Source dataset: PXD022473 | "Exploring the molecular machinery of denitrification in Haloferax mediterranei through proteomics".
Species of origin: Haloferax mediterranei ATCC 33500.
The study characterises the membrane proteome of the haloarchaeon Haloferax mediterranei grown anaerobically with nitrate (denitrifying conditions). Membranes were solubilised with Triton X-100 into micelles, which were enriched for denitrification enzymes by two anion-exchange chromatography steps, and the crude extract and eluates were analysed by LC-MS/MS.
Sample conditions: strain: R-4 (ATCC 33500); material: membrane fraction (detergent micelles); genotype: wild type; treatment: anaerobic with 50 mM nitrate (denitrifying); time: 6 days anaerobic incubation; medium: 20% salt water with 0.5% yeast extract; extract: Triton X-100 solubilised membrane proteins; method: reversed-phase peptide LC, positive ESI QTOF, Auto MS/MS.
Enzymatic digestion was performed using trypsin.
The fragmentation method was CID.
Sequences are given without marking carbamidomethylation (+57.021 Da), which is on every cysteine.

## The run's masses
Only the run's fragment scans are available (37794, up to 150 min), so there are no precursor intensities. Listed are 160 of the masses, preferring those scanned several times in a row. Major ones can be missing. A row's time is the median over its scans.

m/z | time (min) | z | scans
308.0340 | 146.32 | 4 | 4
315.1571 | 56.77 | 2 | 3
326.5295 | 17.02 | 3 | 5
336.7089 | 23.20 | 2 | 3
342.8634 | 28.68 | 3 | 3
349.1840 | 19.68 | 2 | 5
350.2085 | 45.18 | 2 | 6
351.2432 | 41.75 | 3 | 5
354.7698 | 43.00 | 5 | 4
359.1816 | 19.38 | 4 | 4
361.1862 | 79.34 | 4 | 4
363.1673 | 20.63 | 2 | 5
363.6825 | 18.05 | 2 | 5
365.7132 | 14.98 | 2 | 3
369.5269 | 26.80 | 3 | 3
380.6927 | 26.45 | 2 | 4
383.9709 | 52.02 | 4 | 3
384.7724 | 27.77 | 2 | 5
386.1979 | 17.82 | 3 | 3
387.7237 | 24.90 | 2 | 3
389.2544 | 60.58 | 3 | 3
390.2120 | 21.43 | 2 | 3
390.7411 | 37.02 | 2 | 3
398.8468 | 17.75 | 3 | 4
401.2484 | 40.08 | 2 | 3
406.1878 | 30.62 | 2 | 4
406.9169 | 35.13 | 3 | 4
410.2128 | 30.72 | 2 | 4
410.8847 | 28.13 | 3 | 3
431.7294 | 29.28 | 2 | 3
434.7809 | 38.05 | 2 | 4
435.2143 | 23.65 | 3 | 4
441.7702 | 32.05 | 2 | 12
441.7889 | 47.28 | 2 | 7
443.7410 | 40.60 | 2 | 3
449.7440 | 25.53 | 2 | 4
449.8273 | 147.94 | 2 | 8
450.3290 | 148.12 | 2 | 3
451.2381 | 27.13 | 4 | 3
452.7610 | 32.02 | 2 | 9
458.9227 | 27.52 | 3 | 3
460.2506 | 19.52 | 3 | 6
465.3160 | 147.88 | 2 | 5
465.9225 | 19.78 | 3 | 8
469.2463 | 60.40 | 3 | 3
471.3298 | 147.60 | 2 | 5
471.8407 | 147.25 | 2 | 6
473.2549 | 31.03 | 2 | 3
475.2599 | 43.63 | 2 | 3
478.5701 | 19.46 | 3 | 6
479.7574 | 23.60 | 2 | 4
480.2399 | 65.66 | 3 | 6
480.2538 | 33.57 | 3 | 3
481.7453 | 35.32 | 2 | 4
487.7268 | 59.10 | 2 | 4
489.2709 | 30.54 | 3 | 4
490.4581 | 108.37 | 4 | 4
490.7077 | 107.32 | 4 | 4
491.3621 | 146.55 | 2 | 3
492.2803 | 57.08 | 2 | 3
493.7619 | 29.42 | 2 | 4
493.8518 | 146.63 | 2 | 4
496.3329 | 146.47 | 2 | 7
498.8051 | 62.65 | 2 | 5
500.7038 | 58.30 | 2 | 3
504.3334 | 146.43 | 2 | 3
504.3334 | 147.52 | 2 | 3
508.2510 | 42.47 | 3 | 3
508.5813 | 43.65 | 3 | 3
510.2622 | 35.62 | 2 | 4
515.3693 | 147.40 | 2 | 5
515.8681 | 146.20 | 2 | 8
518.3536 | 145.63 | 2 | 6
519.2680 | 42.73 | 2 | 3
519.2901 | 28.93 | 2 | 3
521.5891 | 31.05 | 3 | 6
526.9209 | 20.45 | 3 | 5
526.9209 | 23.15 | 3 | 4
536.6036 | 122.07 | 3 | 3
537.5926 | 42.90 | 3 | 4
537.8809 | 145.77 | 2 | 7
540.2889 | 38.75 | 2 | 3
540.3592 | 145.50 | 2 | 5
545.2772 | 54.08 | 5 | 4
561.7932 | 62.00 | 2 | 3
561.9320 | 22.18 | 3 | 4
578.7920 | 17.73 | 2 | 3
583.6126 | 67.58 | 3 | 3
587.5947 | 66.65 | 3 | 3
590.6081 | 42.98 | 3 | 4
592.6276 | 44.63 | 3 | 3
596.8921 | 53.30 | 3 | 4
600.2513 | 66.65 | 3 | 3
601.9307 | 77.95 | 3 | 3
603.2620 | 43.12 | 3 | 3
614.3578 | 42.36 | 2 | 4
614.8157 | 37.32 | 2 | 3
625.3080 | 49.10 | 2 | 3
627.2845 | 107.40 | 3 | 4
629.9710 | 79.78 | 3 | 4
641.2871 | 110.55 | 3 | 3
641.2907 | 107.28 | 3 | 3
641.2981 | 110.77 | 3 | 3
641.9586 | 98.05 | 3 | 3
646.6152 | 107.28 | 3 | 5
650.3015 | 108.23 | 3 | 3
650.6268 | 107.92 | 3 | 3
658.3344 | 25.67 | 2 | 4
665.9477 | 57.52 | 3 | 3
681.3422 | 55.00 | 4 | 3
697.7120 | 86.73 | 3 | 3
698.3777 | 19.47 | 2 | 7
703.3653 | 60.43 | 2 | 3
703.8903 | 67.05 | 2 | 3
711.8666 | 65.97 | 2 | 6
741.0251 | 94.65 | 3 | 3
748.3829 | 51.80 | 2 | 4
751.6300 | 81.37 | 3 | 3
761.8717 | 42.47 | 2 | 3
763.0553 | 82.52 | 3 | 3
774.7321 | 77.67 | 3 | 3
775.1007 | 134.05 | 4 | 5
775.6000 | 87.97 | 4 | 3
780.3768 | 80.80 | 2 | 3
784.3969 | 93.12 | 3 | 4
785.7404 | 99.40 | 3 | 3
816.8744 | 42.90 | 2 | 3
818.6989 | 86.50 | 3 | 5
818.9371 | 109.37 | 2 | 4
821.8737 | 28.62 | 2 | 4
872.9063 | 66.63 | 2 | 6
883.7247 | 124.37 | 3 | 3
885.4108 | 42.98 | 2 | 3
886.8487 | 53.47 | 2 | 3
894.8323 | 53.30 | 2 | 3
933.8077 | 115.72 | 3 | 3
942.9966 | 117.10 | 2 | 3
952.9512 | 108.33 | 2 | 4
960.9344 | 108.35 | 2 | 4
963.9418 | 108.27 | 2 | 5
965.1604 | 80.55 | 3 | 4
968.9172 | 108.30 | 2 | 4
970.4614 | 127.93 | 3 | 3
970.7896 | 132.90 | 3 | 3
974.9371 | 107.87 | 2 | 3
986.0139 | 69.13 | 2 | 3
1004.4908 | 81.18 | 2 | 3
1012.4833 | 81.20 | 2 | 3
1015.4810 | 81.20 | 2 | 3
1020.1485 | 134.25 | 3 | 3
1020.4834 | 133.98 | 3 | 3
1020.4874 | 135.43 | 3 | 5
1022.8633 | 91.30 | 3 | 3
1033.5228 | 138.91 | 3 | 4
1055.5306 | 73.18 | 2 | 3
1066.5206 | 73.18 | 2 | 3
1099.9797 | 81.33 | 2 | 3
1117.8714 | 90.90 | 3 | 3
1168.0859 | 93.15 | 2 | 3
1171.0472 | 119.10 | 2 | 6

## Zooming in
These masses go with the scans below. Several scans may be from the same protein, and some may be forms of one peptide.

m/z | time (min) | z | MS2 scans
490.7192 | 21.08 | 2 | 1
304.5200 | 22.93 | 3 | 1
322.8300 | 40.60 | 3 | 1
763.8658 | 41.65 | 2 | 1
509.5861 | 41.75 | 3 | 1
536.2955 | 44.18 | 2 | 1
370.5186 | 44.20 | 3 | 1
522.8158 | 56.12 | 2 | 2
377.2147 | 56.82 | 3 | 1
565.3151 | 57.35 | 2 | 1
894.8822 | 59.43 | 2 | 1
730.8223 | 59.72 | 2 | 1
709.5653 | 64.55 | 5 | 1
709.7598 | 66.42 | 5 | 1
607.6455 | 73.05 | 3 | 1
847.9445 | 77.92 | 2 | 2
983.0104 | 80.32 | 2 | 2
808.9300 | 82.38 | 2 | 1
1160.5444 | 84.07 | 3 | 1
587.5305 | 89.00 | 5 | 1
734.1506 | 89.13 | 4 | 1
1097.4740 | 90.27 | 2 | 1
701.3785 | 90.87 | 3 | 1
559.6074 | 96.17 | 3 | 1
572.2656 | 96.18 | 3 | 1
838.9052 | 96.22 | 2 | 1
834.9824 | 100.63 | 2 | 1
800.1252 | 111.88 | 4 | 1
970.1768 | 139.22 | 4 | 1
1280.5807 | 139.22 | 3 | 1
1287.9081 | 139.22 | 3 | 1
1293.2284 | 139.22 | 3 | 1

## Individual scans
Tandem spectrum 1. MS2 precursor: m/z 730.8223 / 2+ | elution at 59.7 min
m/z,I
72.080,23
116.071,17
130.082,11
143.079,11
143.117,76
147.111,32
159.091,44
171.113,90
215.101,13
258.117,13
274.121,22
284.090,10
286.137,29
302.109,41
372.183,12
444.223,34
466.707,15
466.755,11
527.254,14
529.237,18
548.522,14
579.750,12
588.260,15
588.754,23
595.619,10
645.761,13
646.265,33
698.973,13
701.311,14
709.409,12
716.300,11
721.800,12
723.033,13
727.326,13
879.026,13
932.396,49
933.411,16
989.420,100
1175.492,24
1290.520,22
Putative IDs: {"AVDWGPEDEWEK": "90%"}
Ion assignments:
y1 +K	147.111
y7	932.396
y7(2+)	466.707
y8 +G	989.420
y9 +W	1175.492
y9(2+)	588.260
y10 +D	1290.520
y10(2+)	645.761
b2 +AV	171.113
b3 +D	286.137
b5 +WG	529.237
y3-H2O	444.223
a2	143.117
parent-H2O(2+)	721.800
internal-VD	215.101
internal-DW	302.109
immonium V	72.080
immonium W	159.091

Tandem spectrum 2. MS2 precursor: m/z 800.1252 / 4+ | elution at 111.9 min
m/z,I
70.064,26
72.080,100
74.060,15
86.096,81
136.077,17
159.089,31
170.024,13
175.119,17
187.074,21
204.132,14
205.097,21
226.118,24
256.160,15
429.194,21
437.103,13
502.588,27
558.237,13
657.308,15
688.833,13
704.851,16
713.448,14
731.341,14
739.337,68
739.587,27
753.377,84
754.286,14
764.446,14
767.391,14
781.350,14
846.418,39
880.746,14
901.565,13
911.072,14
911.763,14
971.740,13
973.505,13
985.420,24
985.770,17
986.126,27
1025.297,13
Putative IDs: {"ADIEEVMTTSQDWWPADYGHYGPLFIR": "90%"}
Ion assignments:
y1 +R	175.119
y12(2+)	704.851
y13(2+) +P	753.377
y13(3+)	502.588
y14(2+) +W	846.418
y22(3+)	880.746
b2 +AD	187.074
b4 +IE	429.194
b5 +E	558.237
b6 +V	657.308
immonium P	70.064
immonium V	72.080
immonium T	74.060
immonium L/I	86.096
immonium Y	136.077

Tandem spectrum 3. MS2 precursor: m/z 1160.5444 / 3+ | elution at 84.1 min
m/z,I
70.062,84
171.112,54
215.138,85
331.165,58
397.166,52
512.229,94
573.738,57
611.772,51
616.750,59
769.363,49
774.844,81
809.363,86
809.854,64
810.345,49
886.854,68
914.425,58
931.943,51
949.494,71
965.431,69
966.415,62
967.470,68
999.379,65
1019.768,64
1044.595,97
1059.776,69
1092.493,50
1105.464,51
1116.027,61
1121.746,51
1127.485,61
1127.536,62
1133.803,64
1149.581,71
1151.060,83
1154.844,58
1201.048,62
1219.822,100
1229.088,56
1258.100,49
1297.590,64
Putative IDs: {"VHGADSGDNLGPEPEAAPIDLQGLGWENEYGSGK": "60%"}
Ion assignments:
y14(2+)	769.363
y17(2+) +PID	931.943
y18(2+) +A	967.470
y21(2+) +PEA	1116.027
y23(2+) +PE	1229.088
b10	966.415
b11(2+) +G	512.229
b17(2+)	809.363
b19(2+) +PI	914.425
b22(2+) +DLQ	1092.493
y4-NH3	331.165
y11-NH3(2+)	611.772
parent-NH3(3+)	1154.844

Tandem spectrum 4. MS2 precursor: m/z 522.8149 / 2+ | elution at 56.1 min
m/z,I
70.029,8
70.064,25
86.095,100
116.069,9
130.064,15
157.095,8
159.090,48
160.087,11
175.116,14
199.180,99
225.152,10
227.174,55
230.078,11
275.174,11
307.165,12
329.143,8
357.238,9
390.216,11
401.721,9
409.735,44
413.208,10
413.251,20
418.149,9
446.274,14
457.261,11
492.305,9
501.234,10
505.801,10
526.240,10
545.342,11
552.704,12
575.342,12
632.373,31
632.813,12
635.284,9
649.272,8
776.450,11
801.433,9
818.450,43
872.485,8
Putative IDs: {"LLWSVK[+43.0058]QK": "60%", "LLWSVKQK[+43.0058]": "30%"}
Same sequence; the site is what is uncertain.
Ion assignments, taking the likeliest candidate:
y2 +QK	275.174
y3 +K[+43.0058]	446.274
y4 +V	545.342
y5 +S	632.373
y6 +W	818.450
y6(2+)	409.735
b2 +LL	227.174
b3 +W	413.251
y6-NH3	801.433
y7-H2O(2+)	457.261
a2	199.180
immonium L/I	86.095
immonium W	159.090

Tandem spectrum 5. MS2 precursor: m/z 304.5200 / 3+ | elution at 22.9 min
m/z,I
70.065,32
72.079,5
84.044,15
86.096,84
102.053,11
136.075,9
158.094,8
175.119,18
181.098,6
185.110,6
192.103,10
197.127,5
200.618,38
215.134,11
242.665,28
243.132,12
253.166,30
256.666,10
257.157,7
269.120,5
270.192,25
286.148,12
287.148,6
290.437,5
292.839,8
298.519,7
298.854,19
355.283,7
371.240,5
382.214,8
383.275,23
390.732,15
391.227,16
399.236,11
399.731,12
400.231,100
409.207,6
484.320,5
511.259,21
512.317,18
Putative IDs: {"IRLEPQR": "95%"}
Ion assignments:
y1 +R	175.119
y3 +PQ	400.231
y3(2+)	200.618
y6(2+) +RLE	399.731
b2 +IR	270.192
b3 +L	383.275
b4 +E	512.317
b4(2+)	256.666
y1-NH3	158.094
y2-NH3	286.148
y3-NH3(2+)	192.103
y4-H2O	511.259
b2-NH3	253.166
a3	355.283
a4	484.320
internal-LE	243.132
internal-RLE	399.236
immonium P	70.065
immonium E-H2O	84.044
immonium L/I	86.096
immonium E	102.053

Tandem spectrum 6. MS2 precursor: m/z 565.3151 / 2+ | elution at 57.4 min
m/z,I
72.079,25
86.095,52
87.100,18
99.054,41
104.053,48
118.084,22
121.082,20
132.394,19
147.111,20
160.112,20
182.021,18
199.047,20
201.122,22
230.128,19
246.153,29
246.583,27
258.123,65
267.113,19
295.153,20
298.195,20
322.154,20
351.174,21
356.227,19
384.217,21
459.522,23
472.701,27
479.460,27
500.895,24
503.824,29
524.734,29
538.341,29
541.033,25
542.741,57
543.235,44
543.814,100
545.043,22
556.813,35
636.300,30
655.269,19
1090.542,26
Putative IDs: unknown

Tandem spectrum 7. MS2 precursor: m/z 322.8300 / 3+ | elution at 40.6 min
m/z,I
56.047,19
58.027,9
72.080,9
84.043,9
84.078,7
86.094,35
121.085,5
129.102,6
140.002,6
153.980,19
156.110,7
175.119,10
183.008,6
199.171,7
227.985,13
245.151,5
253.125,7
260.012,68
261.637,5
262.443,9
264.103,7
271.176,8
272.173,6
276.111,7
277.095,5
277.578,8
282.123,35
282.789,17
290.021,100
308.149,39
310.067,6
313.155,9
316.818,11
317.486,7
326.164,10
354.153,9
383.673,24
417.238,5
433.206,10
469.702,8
Putative IDs: {"TVDELVPR, carrying a potassium ion in place of a proton (+37.956 Da) at an undetermined site": "40%"}
Ion assignments:
y1 +R	175.119
y2 +P	272.173
y5(2+) +E[+37.9559]LV	326.164
y6(2+) +D	383.673
y7(2+) +V	433.206
parent-H2O(3+)	316.818
immonium V	72.080
immonium L/I	86.094

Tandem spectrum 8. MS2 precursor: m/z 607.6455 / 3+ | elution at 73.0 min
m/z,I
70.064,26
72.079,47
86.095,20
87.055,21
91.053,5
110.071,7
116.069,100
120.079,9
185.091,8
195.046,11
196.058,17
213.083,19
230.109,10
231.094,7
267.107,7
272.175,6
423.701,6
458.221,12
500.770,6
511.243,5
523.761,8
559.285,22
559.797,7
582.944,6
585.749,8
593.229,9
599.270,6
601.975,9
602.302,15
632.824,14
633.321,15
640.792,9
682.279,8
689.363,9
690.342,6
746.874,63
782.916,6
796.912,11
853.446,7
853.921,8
Putative IDs: {"IVHETEHSLAFLDVNP": "99%"}
Ion assignments:
y1 +P	116.069
y2 +N	230.109
b7(2+)	423.701
b9(2+) +SL	523.761
b10(2+) +A	559.285
b11(2+) +F	632.824
b12(2+) +L	689.363
b13(2+) +D	746.874
b15(2+) +VN	853.446
y2-NH3	213.083
b8-H2O(2+)	458.221
parent-NH3(3+)	601.975
internal-HE	267.107
immonium P	70.064
immonium V	72.079
immonium L/I	86.095
immonium N	87.055
immonium H	110.071
immonium F	120.079
b11(2+) iso1	633.321

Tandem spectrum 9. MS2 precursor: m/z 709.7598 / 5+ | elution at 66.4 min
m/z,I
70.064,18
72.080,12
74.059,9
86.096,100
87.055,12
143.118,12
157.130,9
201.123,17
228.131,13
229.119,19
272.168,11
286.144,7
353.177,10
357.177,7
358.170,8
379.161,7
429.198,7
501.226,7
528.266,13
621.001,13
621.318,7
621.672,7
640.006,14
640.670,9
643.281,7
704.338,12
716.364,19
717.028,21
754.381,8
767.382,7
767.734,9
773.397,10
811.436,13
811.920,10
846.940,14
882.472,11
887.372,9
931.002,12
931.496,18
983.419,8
Putative IDs: {"VEEAVDADATNIGLNNGPAAGQEVEHVHAHIIPR isolated at M+1": "60%", "VEEAVDADATNIGLNN[+0.9840]GPAAGQEVEHVHAHIIPR": "20%", "VEEAVDADATN[+0.9840]IGLNNGPAAGQEVEHVHAHIIPR": "5%"}
Deamidation and a 13C precursor both add about 1 Da.
Ion assignments, taking the likeliest candidate:
y2 +PR	272.168
y14(2+)	811.436
y15(2+) +A	846.940
y16(2+) +A	882.472
y17(2+) +P	931.002
y17(3+)	621.001
y18(3+) +G	640.006
b2 +VE	229.119
b4 +EA	429.198
b5 +V	528.266
b6 +D	643.281
b10-H2O	983.419
a2	201.123
internal-QEV	357.177
immonium P	70.064
immonium V	72.080
immonium T	74.059
immonium L/I	86.096
immonium N	87.055
y17(2+) iso1	931.496

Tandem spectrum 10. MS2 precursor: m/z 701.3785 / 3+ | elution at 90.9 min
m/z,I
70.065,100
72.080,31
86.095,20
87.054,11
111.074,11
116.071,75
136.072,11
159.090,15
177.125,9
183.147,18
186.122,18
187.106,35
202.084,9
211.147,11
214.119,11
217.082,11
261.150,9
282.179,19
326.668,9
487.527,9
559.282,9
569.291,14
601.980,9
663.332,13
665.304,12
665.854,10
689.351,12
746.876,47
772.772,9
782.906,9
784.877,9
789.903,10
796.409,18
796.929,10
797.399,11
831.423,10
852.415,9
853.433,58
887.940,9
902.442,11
Compared with scan 8, this peptide measures about 281.20 Da heavier. Shared peaks include scan 8's b10(2+), b12(2+), b13(2+), b15(2+) and y1.
Putative IDs: {"IVHETEHSLAFLDVNPLAP": "85%"}
Ion assignments:
y1 +P	116.071
y2 +A	187.106
b10(2+)	559.282
b12(2+) +FL	689.351
b13(2+) +D	746.876
b14(2+) +V	796.409
b15(2+) +N	853.433
y3-H2O	282.179
internal-VN-CO	186.122
internal-VN	214.119
immonium P	70.065
immonium V	72.080
immonium L/I	86.095

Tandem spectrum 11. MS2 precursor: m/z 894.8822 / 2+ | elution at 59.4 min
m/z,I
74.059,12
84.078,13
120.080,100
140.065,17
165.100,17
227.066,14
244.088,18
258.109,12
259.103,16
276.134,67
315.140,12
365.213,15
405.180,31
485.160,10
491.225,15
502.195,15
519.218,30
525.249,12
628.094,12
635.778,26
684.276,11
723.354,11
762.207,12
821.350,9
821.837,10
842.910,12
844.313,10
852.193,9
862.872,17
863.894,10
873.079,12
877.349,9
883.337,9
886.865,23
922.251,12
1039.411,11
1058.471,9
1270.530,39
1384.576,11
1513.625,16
Putative IDs: {"FQENPDEFQECFAK": "99%"}
Ion assignments:
y3 +FAK	365.213
y4 +C	525.249
y8	1058.471
y10 +PD	1270.530
y10(2+)	635.778
y11 +N	1384.576
y12 +E	1513.625
y13(2+) +Q	821.350
b2 +FQ	276.134
b3 +E	405.180
b4 +N	519.218
y11-NH3(2+)	684.276
b2-NH3	259.103
b4-NH3	502.195
a4	491.225
internal-QE	258.109
immonium F	120.080

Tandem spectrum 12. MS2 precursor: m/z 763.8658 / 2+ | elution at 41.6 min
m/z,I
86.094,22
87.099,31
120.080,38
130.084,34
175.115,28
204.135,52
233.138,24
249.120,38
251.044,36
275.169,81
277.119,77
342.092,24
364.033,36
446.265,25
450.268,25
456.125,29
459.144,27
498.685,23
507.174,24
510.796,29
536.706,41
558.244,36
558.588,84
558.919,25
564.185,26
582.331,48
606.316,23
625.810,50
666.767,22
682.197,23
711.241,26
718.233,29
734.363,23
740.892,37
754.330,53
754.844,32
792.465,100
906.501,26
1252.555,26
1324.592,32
Putative IDs: {"FEDDGGNPIHAVAGK": "99%"}
Ion assignments:
y2 +GK	204.135
y3 +A	275.169
y6 +HAV	582.331
y8 +PI	792.465
y9 +N	906.501
y13(2+)	625.810
b2 +FE	277.119
b4 +DD	507.174
b5 +G	564.185
b12	1252.555
y1-NH3	130.084
b7-NH3	718.233
a2	249.120
parent-H2O(2+)	754.844
immonium L/I	86.094
immonium F	120.080

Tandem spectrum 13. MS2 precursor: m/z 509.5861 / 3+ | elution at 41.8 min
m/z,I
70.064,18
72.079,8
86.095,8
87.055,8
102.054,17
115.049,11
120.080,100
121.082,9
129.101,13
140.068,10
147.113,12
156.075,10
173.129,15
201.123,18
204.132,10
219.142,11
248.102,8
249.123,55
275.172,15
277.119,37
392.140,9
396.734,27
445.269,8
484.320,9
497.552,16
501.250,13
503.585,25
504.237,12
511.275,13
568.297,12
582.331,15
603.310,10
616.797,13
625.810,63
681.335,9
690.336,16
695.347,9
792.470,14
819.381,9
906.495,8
The same neutral mass as scan 12, at another charge and at about the same time. The peaks in common include that scan's b2, y2, y3, y6, y8 and y13(2+).
Putative IDs: {"FEDDGGNPIHAVAGK": "90%"}
Ion assignments:
y1 +K	147.113
y2 +G	204.132
y3 +A	275.172
y5 +AV	445.269
y6 +H	582.331
y8 +PI	792.470
y8(2+)	396.734
y12(2+)	568.297
y13(2+) +D	625.810
y14(2+) +E	690.336
b2 +FE	277.119
b3 +D	392.140
y1-H2O	129.101
y13-H2O(2+)	616.797
y14-H2O(2+)	681.335
a2	249.123
parent-H2O(3+)	503.585
internal-GG	115.049
immonium P	70.064
immonium V	72.079
immonium L/I	86.095
immonium N	87.055
immonium E	102.054
immonium F	120.080
immonium F iso1	121.082

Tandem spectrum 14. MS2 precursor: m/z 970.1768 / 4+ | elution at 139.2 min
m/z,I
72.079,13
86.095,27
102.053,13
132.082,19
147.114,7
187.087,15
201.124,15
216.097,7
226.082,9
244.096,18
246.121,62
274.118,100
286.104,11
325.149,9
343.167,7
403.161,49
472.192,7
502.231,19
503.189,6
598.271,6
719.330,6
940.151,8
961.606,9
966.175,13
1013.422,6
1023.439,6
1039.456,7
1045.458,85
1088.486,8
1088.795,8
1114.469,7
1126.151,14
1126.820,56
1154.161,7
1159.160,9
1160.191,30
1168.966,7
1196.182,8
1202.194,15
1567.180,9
Putative IDs: {"SWEVNEPEELETVLETLEGIQDEFNSSQSDETR + a potassium ion in place of a proton (+37.956 Da) (site open)": "40%"}
Ion assignments:
y9	1023.439
y27(2+)	1567.180
b2 +SW	274.118
b3 +E	403.161
b4 +V	502.231
b5-H2O	598.271
a2	246.121
immonium V	72.079
immonium L/I	86.095
immonium E	102.053

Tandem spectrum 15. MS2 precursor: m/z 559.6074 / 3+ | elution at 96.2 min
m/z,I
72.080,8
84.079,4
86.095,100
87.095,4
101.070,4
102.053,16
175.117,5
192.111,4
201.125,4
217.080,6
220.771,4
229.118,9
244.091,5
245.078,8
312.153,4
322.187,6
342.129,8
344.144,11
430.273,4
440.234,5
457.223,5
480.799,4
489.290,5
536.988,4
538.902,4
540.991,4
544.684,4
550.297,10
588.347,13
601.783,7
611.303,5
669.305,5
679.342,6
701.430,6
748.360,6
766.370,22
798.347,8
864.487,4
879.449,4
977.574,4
Putative IDs: {"LDDLPDEISEDLFR": "99%"}
Ion assignments:
y1 +R	175.117
y2 +F	322.187
y4 +DL	550.297
y5 +E	679.342
y6 +S	766.370
y7 +I	879.449
y7(2+)	440.234
b2 +LD	229.118
b3 +D	344.144
b4 +L	457.223
b6 +PD	669.305
b7 +E	798.347
y6-H2O	748.360
y10-H2O(2+)	601.783
a2	201.125
internal-SE	217.080
internal-DE	245.078
internal-PDE	342.129
immonium L/I	86.095
Further peaks fit a co-eluting peptide: IVHGTLVSGLISAALAR, charge 3, m/z 560.01; its peaks: y4 430.273, y6 588.347, y7 701.430, b9 864.487, b10 977.574

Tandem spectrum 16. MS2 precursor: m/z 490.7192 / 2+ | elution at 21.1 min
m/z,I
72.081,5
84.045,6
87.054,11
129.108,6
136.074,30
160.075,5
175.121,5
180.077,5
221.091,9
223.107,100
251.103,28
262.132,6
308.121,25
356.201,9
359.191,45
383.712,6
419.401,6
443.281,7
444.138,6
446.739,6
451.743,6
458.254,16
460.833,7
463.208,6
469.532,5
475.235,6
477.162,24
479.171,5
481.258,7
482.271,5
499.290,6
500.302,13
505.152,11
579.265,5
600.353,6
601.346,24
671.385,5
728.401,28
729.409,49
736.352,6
Putative IDs: {"EDDYVPDK": "90%"}
Ion assignments:
y3 +PDK	359.191
y4 +V	458.254
y6 +DY	736.352
b4-H2O	505.152
immonium V	72.081
immonium E-H2O	84.045
immonium Y	136.074

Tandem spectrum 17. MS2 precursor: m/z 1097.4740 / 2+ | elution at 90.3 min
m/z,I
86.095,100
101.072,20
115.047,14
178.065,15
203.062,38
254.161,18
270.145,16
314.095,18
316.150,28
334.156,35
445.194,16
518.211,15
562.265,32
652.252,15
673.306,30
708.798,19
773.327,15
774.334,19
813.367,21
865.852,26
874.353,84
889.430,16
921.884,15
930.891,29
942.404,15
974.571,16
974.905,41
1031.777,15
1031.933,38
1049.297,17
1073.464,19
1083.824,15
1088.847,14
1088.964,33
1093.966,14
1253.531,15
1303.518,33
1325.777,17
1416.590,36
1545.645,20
Putative IDs: {"RPDLSDEEMDDIESDISDL": "99%"}
Ion assignments:
y3 +SDL	334.156
y5 +DI	562.265
b2 +RP	254.161
b7	813.367
b8 +E	942.404
b9 +M	1073.464
b11 +DD	1303.518
b11(2+)	652.252
b12 +I	1416.590
b12(2+)	708.798
b13 +E	1545.645
b13(2+)	773.327
b15(2+) +SD	874.353
b16(2+) +I	930.891
b18(2+) +SD	1031.933
y3-H2O	316.150
b15-NH3(2+)	865.852
b16-H2O(2+)	921.884
parent-NH3(2+)	1088.964
internal-LSDE	445.194
immonium L/I	86.095

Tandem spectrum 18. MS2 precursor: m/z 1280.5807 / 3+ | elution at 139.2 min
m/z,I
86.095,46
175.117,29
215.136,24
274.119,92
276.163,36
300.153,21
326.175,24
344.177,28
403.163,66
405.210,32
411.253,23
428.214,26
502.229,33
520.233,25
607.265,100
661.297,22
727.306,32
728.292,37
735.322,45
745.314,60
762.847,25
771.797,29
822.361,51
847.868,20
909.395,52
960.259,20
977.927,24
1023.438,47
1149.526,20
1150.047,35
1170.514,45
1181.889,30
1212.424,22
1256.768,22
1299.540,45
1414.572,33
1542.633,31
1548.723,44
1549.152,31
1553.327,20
Putative IDs: {"SWEVNEPEELETVLETLEGIQDEFNSSQSDETR": "99%"}
Ion assignments:
y1 +R	175.117
y2 +T	276.163
y3 +E	405.210
y4 +D	520.233
y5 +S	607.265
y6 +Q	735.322
y7 +S	822.361
y8 +S	909.395
y9 +N	1023.438
y10 +F	1170.514
y11 +E	1299.540
y12 +D	1414.572
y13 +Q	1542.633
y17(2+)	977.927
y20(2+) +LET	1149.526
b2 +SW	274.119
b3 +E	403.163
b4 +V	502.229
b6 +NE	745.314
y15-H2O(2+)	847.868
b6-H2O	727.306
b6-NH3	728.292
internal-LEG	300.153
internal-EGIQ	428.214
immonium L/I	86.095

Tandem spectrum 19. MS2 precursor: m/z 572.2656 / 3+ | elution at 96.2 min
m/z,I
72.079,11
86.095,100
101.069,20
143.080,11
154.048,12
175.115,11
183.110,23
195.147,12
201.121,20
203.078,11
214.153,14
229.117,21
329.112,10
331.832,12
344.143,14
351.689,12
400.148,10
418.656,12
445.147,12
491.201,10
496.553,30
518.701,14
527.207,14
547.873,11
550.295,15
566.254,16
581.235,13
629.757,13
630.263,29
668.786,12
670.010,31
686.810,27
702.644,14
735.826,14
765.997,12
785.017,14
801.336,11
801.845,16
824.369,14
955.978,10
Putative IDs: {"LDDLPDEISEDLFR + a potassium ion in place of a proton (+37.956 Da) (site open)": "40%"}
Ion assignments:
y1 +R	175.115
y4 +DLF	550.295
y9(2+)	581.235
y13(2+)	801.336
b2 +LD	229.117
b3 +D	344.143
a2	201.121
parent-H2O(3+)	566.254
immonium L/I	86.095

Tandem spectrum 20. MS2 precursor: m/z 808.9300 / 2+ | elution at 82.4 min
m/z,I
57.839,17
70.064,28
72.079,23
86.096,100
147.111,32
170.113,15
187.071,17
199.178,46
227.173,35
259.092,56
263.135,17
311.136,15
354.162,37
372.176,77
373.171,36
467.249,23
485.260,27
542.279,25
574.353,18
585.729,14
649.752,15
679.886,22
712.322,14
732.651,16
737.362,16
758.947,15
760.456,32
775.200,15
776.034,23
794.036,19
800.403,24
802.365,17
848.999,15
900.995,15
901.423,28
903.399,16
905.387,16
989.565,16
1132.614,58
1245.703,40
Putative IDs: {"EEILGSDLSVSQLVK": "90%"}
Ion assignments:
y1 +K	147.111
y5	574.353
y7 +SV	760.456
y11	1132.614
y12 +L	1245.703
y13(2+) +I	679.886
b2 +EE	259.092
b3 +I	372.176
b4 +L	485.260
b5 +G	542.279
b3-H2O	354.162
b4-H2O	467.249
internal-IL-CO	199.178
internal-IL	227.173
internal-LGSD	373.171
immonium V	72.079
immonium L/I	86.096

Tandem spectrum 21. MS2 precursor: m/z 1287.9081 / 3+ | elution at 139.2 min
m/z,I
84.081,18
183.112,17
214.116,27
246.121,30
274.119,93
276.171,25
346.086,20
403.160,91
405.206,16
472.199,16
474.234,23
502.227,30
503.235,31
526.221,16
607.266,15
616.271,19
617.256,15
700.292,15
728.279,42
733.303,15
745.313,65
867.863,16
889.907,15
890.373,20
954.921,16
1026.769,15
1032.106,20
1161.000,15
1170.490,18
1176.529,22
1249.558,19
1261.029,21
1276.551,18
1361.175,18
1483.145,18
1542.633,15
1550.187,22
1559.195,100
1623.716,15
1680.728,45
Putative IDs: {"SWEVNEPEELETVLETLEGIQDEFNSSQSDETR, carrying a sodium ion in place of a proton (+21.982 Da) at an undetermined site": "40%"}
Ion assignments:
y2 +TR	276.171
y3 +E	405.206
y5 +SD	607.266
y10	1170.490
y13 +QDE	1542.633
y22(2+)	1249.558
y27(2+)	1559.195
y28(2+) +E	1623.716
y29(2+) +N	1680.728
b2 +SW	274.119
b3 +E	403.160
b4 +V	502.227
b5 +N	616.271
b6 +E	745.313
y27-H2O(2+)	1550.187
b6-NH3	728.279
a2	246.121
a4	474.234
internal-VN	214.116
internal-EVNE	472.199

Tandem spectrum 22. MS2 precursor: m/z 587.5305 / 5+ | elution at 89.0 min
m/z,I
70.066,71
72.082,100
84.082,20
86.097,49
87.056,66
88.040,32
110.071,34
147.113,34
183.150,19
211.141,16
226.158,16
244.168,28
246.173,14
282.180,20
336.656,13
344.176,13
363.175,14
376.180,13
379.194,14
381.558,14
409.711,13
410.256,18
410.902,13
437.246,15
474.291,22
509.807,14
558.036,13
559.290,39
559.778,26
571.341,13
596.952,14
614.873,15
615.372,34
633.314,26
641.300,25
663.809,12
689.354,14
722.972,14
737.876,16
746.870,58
Compared with scan 10, the neutral mass is about 831.50 Da heavier. Shared peaks include scan 10's b10(2+), b12(2+) and b13(2+).
Putative IDs: {"IVHETEHSLAFLDVNPLAPGHTLVVPK": "90%"}
Ion assignments:
y1 +K	147.113
y2 +P	244.168
y9(2+)	474.291
y10(2+) +A	509.807
y12(2+) +PL	614.873
y12(3+)	410.256
b10(2+)	559.290
b12(2+) +FL	689.354
b13(2+) +D	746.870
y2-H2O	226.158
b13-H2O(2+)	737.876
internal-PLA	282.180
immonium P	70.066
immonium V	72.082
immonium K-NH3	84.082
immonium L/I	86.097
immonium N	87.056
immonium D	88.040
immonium H	110.071

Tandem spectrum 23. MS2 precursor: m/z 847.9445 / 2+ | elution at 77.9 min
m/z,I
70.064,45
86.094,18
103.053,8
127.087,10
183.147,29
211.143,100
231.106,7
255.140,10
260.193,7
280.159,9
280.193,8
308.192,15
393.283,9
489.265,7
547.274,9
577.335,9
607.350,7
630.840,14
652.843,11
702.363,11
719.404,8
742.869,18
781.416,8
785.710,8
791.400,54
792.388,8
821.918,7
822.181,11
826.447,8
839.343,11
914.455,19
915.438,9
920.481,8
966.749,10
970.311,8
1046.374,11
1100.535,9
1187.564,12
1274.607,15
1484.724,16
Putative IDs: {"LPPISSWPDNVNLDK": "99%"}
Ion assignments:
y4	489.265
y8	914.455
y9 +W	1100.535
y10 +S	1187.564
y11 +S	1274.607
y13 +PI	1484.724
y13(2+)	742.869
y14(2+) +P	791.400
b2 +LP	211.143
b3 +P	308.192
b7	781.416
b6-H2O	577.335
a2	183.147
immonium P	70.064
immonium L/I	86.094

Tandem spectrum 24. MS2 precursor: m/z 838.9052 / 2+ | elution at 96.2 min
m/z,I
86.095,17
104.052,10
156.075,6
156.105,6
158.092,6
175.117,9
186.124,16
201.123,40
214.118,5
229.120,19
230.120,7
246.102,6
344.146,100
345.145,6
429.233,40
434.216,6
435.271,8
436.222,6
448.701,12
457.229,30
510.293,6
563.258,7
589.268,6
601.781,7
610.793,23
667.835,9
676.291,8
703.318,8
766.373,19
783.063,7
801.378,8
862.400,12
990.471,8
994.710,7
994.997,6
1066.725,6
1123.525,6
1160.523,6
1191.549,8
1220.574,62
Same neutral mass as scan 15, in a different charge state and at about the same time. The peaks in common include that scan's b2, b3, b4, y1 and y6.
Putative IDs: {"LDDLPDEISEDLFR": "99%"}
Ion assignments:
y1 +R	175.117
y3 +LF	435.271
y6 +SED	766.373
y9 +DEI	1123.525
y10 +P	1220.574
y10(2+)	610.793
b2 +LD	229.120
b3 +D	344.146
b4 +L	457.229
y1-NH3	158.092
a2	201.123
a4	429.233
immonium L/I	86.095

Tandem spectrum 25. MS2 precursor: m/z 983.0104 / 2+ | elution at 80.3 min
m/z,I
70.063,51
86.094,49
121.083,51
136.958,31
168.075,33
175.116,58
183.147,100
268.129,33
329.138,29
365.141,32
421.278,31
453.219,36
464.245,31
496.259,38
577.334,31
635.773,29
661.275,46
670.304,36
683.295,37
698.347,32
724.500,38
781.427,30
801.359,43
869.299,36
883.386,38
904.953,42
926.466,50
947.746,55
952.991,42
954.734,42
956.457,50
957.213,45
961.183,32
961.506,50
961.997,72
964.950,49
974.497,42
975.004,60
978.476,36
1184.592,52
Putative IDs: {"LPPISSWPDNVNLDK[+43.0058]AR": "25%"}
Ion assignments:
y1 +R	175.116
y10	1184.592
y16(2+)	926.466
b4	421.278
b7 +SSW	781.427
b6-H2O	577.334
a2	183.147
parent-NH3(2+)	974.497
immonium P	70.063
immonium L/I	86.094
parent-NH3(2+) iso1	975.004

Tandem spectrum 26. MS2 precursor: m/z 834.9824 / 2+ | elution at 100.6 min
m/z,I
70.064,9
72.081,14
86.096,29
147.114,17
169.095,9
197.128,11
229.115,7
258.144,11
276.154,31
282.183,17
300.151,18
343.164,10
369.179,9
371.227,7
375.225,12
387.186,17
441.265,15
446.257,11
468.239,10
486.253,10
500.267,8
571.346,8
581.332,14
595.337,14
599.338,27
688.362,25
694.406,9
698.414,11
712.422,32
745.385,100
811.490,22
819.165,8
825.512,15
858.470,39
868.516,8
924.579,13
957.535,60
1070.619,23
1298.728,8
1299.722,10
Putative IDs: {"VSLADLIVLGGNAAVEK": "99%"}
Ion assignments:
y1 +K	147.114
y2 +E	276.154
y3 +V	375.225
y4 +A	446.257
y7 +GNA	688.362
y8 +G	745.385
y9 +L	858.470
y10 +V	957.535
y11 +I	1070.619
y13 +DL	1298.728
b4	371.227
b5 +D	486.253
b6 +L	599.338
b7 +I	712.422
b8 +V	811.490
b9 +L	924.579
y2-H2O	258.144
y5-NH3	500.267
b2-H2O	169.095
b3-H2O	282.183
b5-H2O	468.239
b6-H2O	581.332
b7-H2O	694.406
a6	571.346
internal-SLAD	387.186
immonium V	72.081
immonium L/I	86.096
y13 iso1	1299.722

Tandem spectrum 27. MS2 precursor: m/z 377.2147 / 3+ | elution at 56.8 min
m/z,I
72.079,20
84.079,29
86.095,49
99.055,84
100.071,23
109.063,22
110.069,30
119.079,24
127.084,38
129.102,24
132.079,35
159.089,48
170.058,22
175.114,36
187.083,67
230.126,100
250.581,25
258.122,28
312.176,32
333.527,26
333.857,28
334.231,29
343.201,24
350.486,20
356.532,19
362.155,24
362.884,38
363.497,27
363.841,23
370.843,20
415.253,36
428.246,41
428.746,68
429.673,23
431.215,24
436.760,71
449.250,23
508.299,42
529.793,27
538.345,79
Putative IDs: {"AWYK[+43.0058]LIHR": "75%", "[+43.0058]-AWYKLIHR": "10%"}
Same sequence; the site is what is uncertain.
Ion assignments, taking the likeliest candidate:
y2 +HR	312.176
y4 +LI	538.345
y6(2+) +YK[+43.0058]	436.760
y7(2+) +W	529.793
b2 +AW	258.122
y6-NH3(2+)	428.246
a2	230.126
immonium L/I	86.095
immonium H	110.069
immonium W	159.089

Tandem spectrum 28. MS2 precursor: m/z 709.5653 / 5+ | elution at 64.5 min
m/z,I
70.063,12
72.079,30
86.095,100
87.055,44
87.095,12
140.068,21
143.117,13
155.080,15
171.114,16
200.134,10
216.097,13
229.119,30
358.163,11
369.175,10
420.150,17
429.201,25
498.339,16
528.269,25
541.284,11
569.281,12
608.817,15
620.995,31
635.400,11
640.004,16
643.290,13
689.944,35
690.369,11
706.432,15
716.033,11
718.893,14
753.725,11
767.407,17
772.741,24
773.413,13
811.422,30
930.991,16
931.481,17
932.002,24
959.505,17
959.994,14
Putative IDs: {"VEEAVDADATNIGLNNGPAAGQEVEHVHAHIIPR": "90%"}
Ion assignments:
y4	498.339
y5 +H	635.400
y6 +A	706.432
y12(2+)	718.893
y14(2+) +GQ	811.422
y14(3+)	541.284
y17(2+) +PAA	930.991
y17(3+)	620.995
y18(2+) +G	959.505
y18(3+)	640.004
y20(3+) +NN	716.033
y21(3+) +L	753.725
y22(3+) +G	772.741
b2 +VE	229.119
b3 +E	358.163
b4 +A	429.201
b5 +V	528.269
b6 +D	643.290
internal-AV-CO	143.117
internal-GP	155.080
internal-AV	171.114
internal-TN	216.097
immonium P	70.063
immonium V	72.079
immonium L/I	86.095
immonium N	87.055

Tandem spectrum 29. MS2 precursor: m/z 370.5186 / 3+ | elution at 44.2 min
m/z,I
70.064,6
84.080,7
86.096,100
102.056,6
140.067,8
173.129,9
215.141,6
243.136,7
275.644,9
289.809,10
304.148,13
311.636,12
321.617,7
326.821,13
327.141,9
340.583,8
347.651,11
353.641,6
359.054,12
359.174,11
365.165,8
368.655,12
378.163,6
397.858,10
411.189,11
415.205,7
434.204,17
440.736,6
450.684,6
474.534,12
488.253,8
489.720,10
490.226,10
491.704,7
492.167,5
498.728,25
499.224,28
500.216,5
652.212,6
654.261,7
Putative IDs: unknown

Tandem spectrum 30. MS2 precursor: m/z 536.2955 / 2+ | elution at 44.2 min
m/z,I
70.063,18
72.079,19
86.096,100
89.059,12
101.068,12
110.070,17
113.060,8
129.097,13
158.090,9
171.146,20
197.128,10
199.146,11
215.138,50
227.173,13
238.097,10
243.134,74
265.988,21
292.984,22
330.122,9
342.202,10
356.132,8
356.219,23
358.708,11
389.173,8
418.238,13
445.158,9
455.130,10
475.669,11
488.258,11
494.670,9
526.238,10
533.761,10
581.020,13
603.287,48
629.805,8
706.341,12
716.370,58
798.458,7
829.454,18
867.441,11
Putative IDs: {"LEILDQNAR": "99%"}
Ion assignments:
y4	488.258
y5 +D	603.287
y6 +L	716.370
y7 +I	829.454
b2 +LE	243.134
b3 +I	356.219
y1-NH3	158.090
a2	215.138
internal-ILD	342.202
immonium L/I	86.096

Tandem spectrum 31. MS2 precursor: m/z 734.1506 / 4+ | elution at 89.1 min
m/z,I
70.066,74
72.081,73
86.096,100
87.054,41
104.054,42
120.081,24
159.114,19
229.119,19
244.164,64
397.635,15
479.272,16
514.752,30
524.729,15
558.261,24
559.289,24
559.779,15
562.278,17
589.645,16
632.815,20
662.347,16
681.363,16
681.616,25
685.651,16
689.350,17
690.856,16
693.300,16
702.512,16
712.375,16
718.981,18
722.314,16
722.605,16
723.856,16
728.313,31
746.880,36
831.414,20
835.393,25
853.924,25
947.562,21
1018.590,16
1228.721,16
The same neutral mass as scan 22, at another charge and at about the same time. Recurring here: that scan's b10(2+), b12(2+), b13(2+) and y2.
Putative IDs: {"IVHETEHSLAFLDVNPLAPGHTLVVPK": "90%"}
Ion assignments:
y2 +PK	244.164
y9	947.562
y10 +A	1018.590
y12 +PL	1228.721
b10(2+)	559.289
b11(2+) +F	632.815
b12(2+) +L	689.350
b13(2+) +D	746.880
b23(3+)	831.414
b9-H2O(2+)	514.752
immonium P	70.066
immonium V	72.081
immonium L/I	86.096
immonium N	87.054
immonium F	120.081

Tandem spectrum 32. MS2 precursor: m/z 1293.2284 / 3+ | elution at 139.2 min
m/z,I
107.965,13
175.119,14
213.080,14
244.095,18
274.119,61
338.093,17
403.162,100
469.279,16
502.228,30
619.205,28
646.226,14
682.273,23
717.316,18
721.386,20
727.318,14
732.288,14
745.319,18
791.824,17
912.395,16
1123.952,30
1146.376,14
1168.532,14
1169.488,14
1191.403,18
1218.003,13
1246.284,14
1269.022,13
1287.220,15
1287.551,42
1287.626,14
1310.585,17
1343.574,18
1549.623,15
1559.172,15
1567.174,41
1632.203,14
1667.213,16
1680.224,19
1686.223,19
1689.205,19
Putative IDs: {"SWEVNEPEELETVLETLEGIQDEFNSSQSDETR, carrying a calcium ion in place of two protons (+37.947 Da) at an undetermined site": "40%"}
Ion assignments:
y1 +R	175.119
y27(2+)	1567.174
b2 +SW	274.119
b3 +E	403.162
b4 +V	502.228
b6 +NE	745.319
y6-H2O	717.316
y16-H2O(2+)	912.395
y29-NH3(2+)	1680.224
b6-H2O	727.318
parent-H2O(3+)	1287.220
parent-NH3(3+)	1287.551
internal-NE	244.095

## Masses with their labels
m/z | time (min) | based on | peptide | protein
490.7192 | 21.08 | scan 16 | EDDYVPDK | perA
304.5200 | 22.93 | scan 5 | IRLEPQR | perA
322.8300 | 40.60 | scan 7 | TVDELVPR + a potassium ion in place of a proton (+37.956 Da) (site open) (only a guess) | hit, if the peptide is right
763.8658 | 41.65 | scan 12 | FEDDGGNPIHAVAGK | hit
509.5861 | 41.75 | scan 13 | FEDDGGNPIHAVAGK | hit
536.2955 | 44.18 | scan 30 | LEILDQNAR | perA
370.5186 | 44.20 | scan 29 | unlabelled | -
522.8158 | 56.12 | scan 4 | LLWSVK[+43.0058]QK (site uncertain) | perA
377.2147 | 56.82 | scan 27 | AWYK[+43.0058]LIHR (site uncertain) | perA
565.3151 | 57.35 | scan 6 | unlabelled | -
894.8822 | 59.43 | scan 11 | FQENPDEFQECFAK | perA
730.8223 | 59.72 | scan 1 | AVDWGPEDEWEK | perA
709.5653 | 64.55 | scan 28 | VEEAVDADATNIGLNNGPAAGQEVEHVHAHIIPR | hit
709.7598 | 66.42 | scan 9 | VEEAVDADATNIGLNNGPAAGQEVEHVHAHIIPR isolated at M+1 (uncertain) | hit
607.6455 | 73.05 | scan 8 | IVHETEHSLAFLDVNP | hit
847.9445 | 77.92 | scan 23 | LPPISSWPDNVNLDK | perA
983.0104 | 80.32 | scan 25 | LPPISSWPDNVNLDK[+43.0058]AR (only a guess) | perA, if the peptide is right
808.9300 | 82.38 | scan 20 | EEILGSDLSVSQLVK | perA
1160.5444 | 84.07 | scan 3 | VHGADSGDNLGPEPEAAPIDLQGLGWENEYGSGK (uncertain) | perA, if the peptide is right
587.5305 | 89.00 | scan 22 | IVHETEHSLAFLDVNPLAPGHTLVVPK | hit
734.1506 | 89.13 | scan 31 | IVHETEHSLAFLDVNPLAPGHTLVVPK | hit
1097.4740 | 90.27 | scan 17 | RPDLSDEEMDDIESDISDL | hit
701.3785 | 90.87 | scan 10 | IVHETEHSLAFLDVNPLAP | hit
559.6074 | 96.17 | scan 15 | LDDLPDEISEDLFR | hit
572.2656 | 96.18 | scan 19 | LDDLPDEISEDLFR, carrying a potassium ion in place of a proton (+37.956 Da) at an undetermined site (only a guess) | hit, if the peptide is right
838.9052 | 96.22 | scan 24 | LDDLPDEISEDLFR | hit
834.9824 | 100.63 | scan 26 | VSLADLIVLGGNAAVEK | perA
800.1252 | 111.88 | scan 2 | ADIEEVMTTSQDWWPADYGHYGPLFIR | perA
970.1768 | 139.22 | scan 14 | SWEVNEPEELETVLETLEGIQDEFNSSQSDETR and a potassium ion in place of a proton (+37.956 Da), position not fixed by the fragments (only a guess) | perA, if the peptide is right
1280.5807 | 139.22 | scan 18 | SWEVNEPEELETVLETLEGIQDEFNSSQSDETR | perA
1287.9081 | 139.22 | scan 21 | SWEVNEPEELETVLETLEGIQDEFNSSQSDETR + a sodium ion in place of a proton (+21.982 Da) (site open) (only a guess) | perA, if the peptide is right
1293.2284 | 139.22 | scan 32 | SWEVNEPEELETVLETLEGIQDEFNSSQSDETR with a calcium ion in place of two protons (+37.947 Da); the site is not settled (only a guess) | perA, if the peptide is right

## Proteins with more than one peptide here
- Scans 1, 2, 4, 5, 11, 16, 18, 20, 23, 26, 27 and 30: 12 peptides of Catalase-peroxidase (perA, I3R5Q4). These scans cover residues 15-23, 48-74, 99-113, 117-124, 158-177, 371-392, 434-448 and 471-527 of its 714 residues. Scans 3, 14, 21, 25 and 32 may belong here too.
- Scans 8, 9, 10, 12, 13, 15, 17, 22, 24, 28 and 31: 7 peptides of HIT family hydrolase (hit, I3R165). These scans cover residues 18-44, 50-63 and 72-139 of its 139 residues. Scans 7 and 19 may belong here too.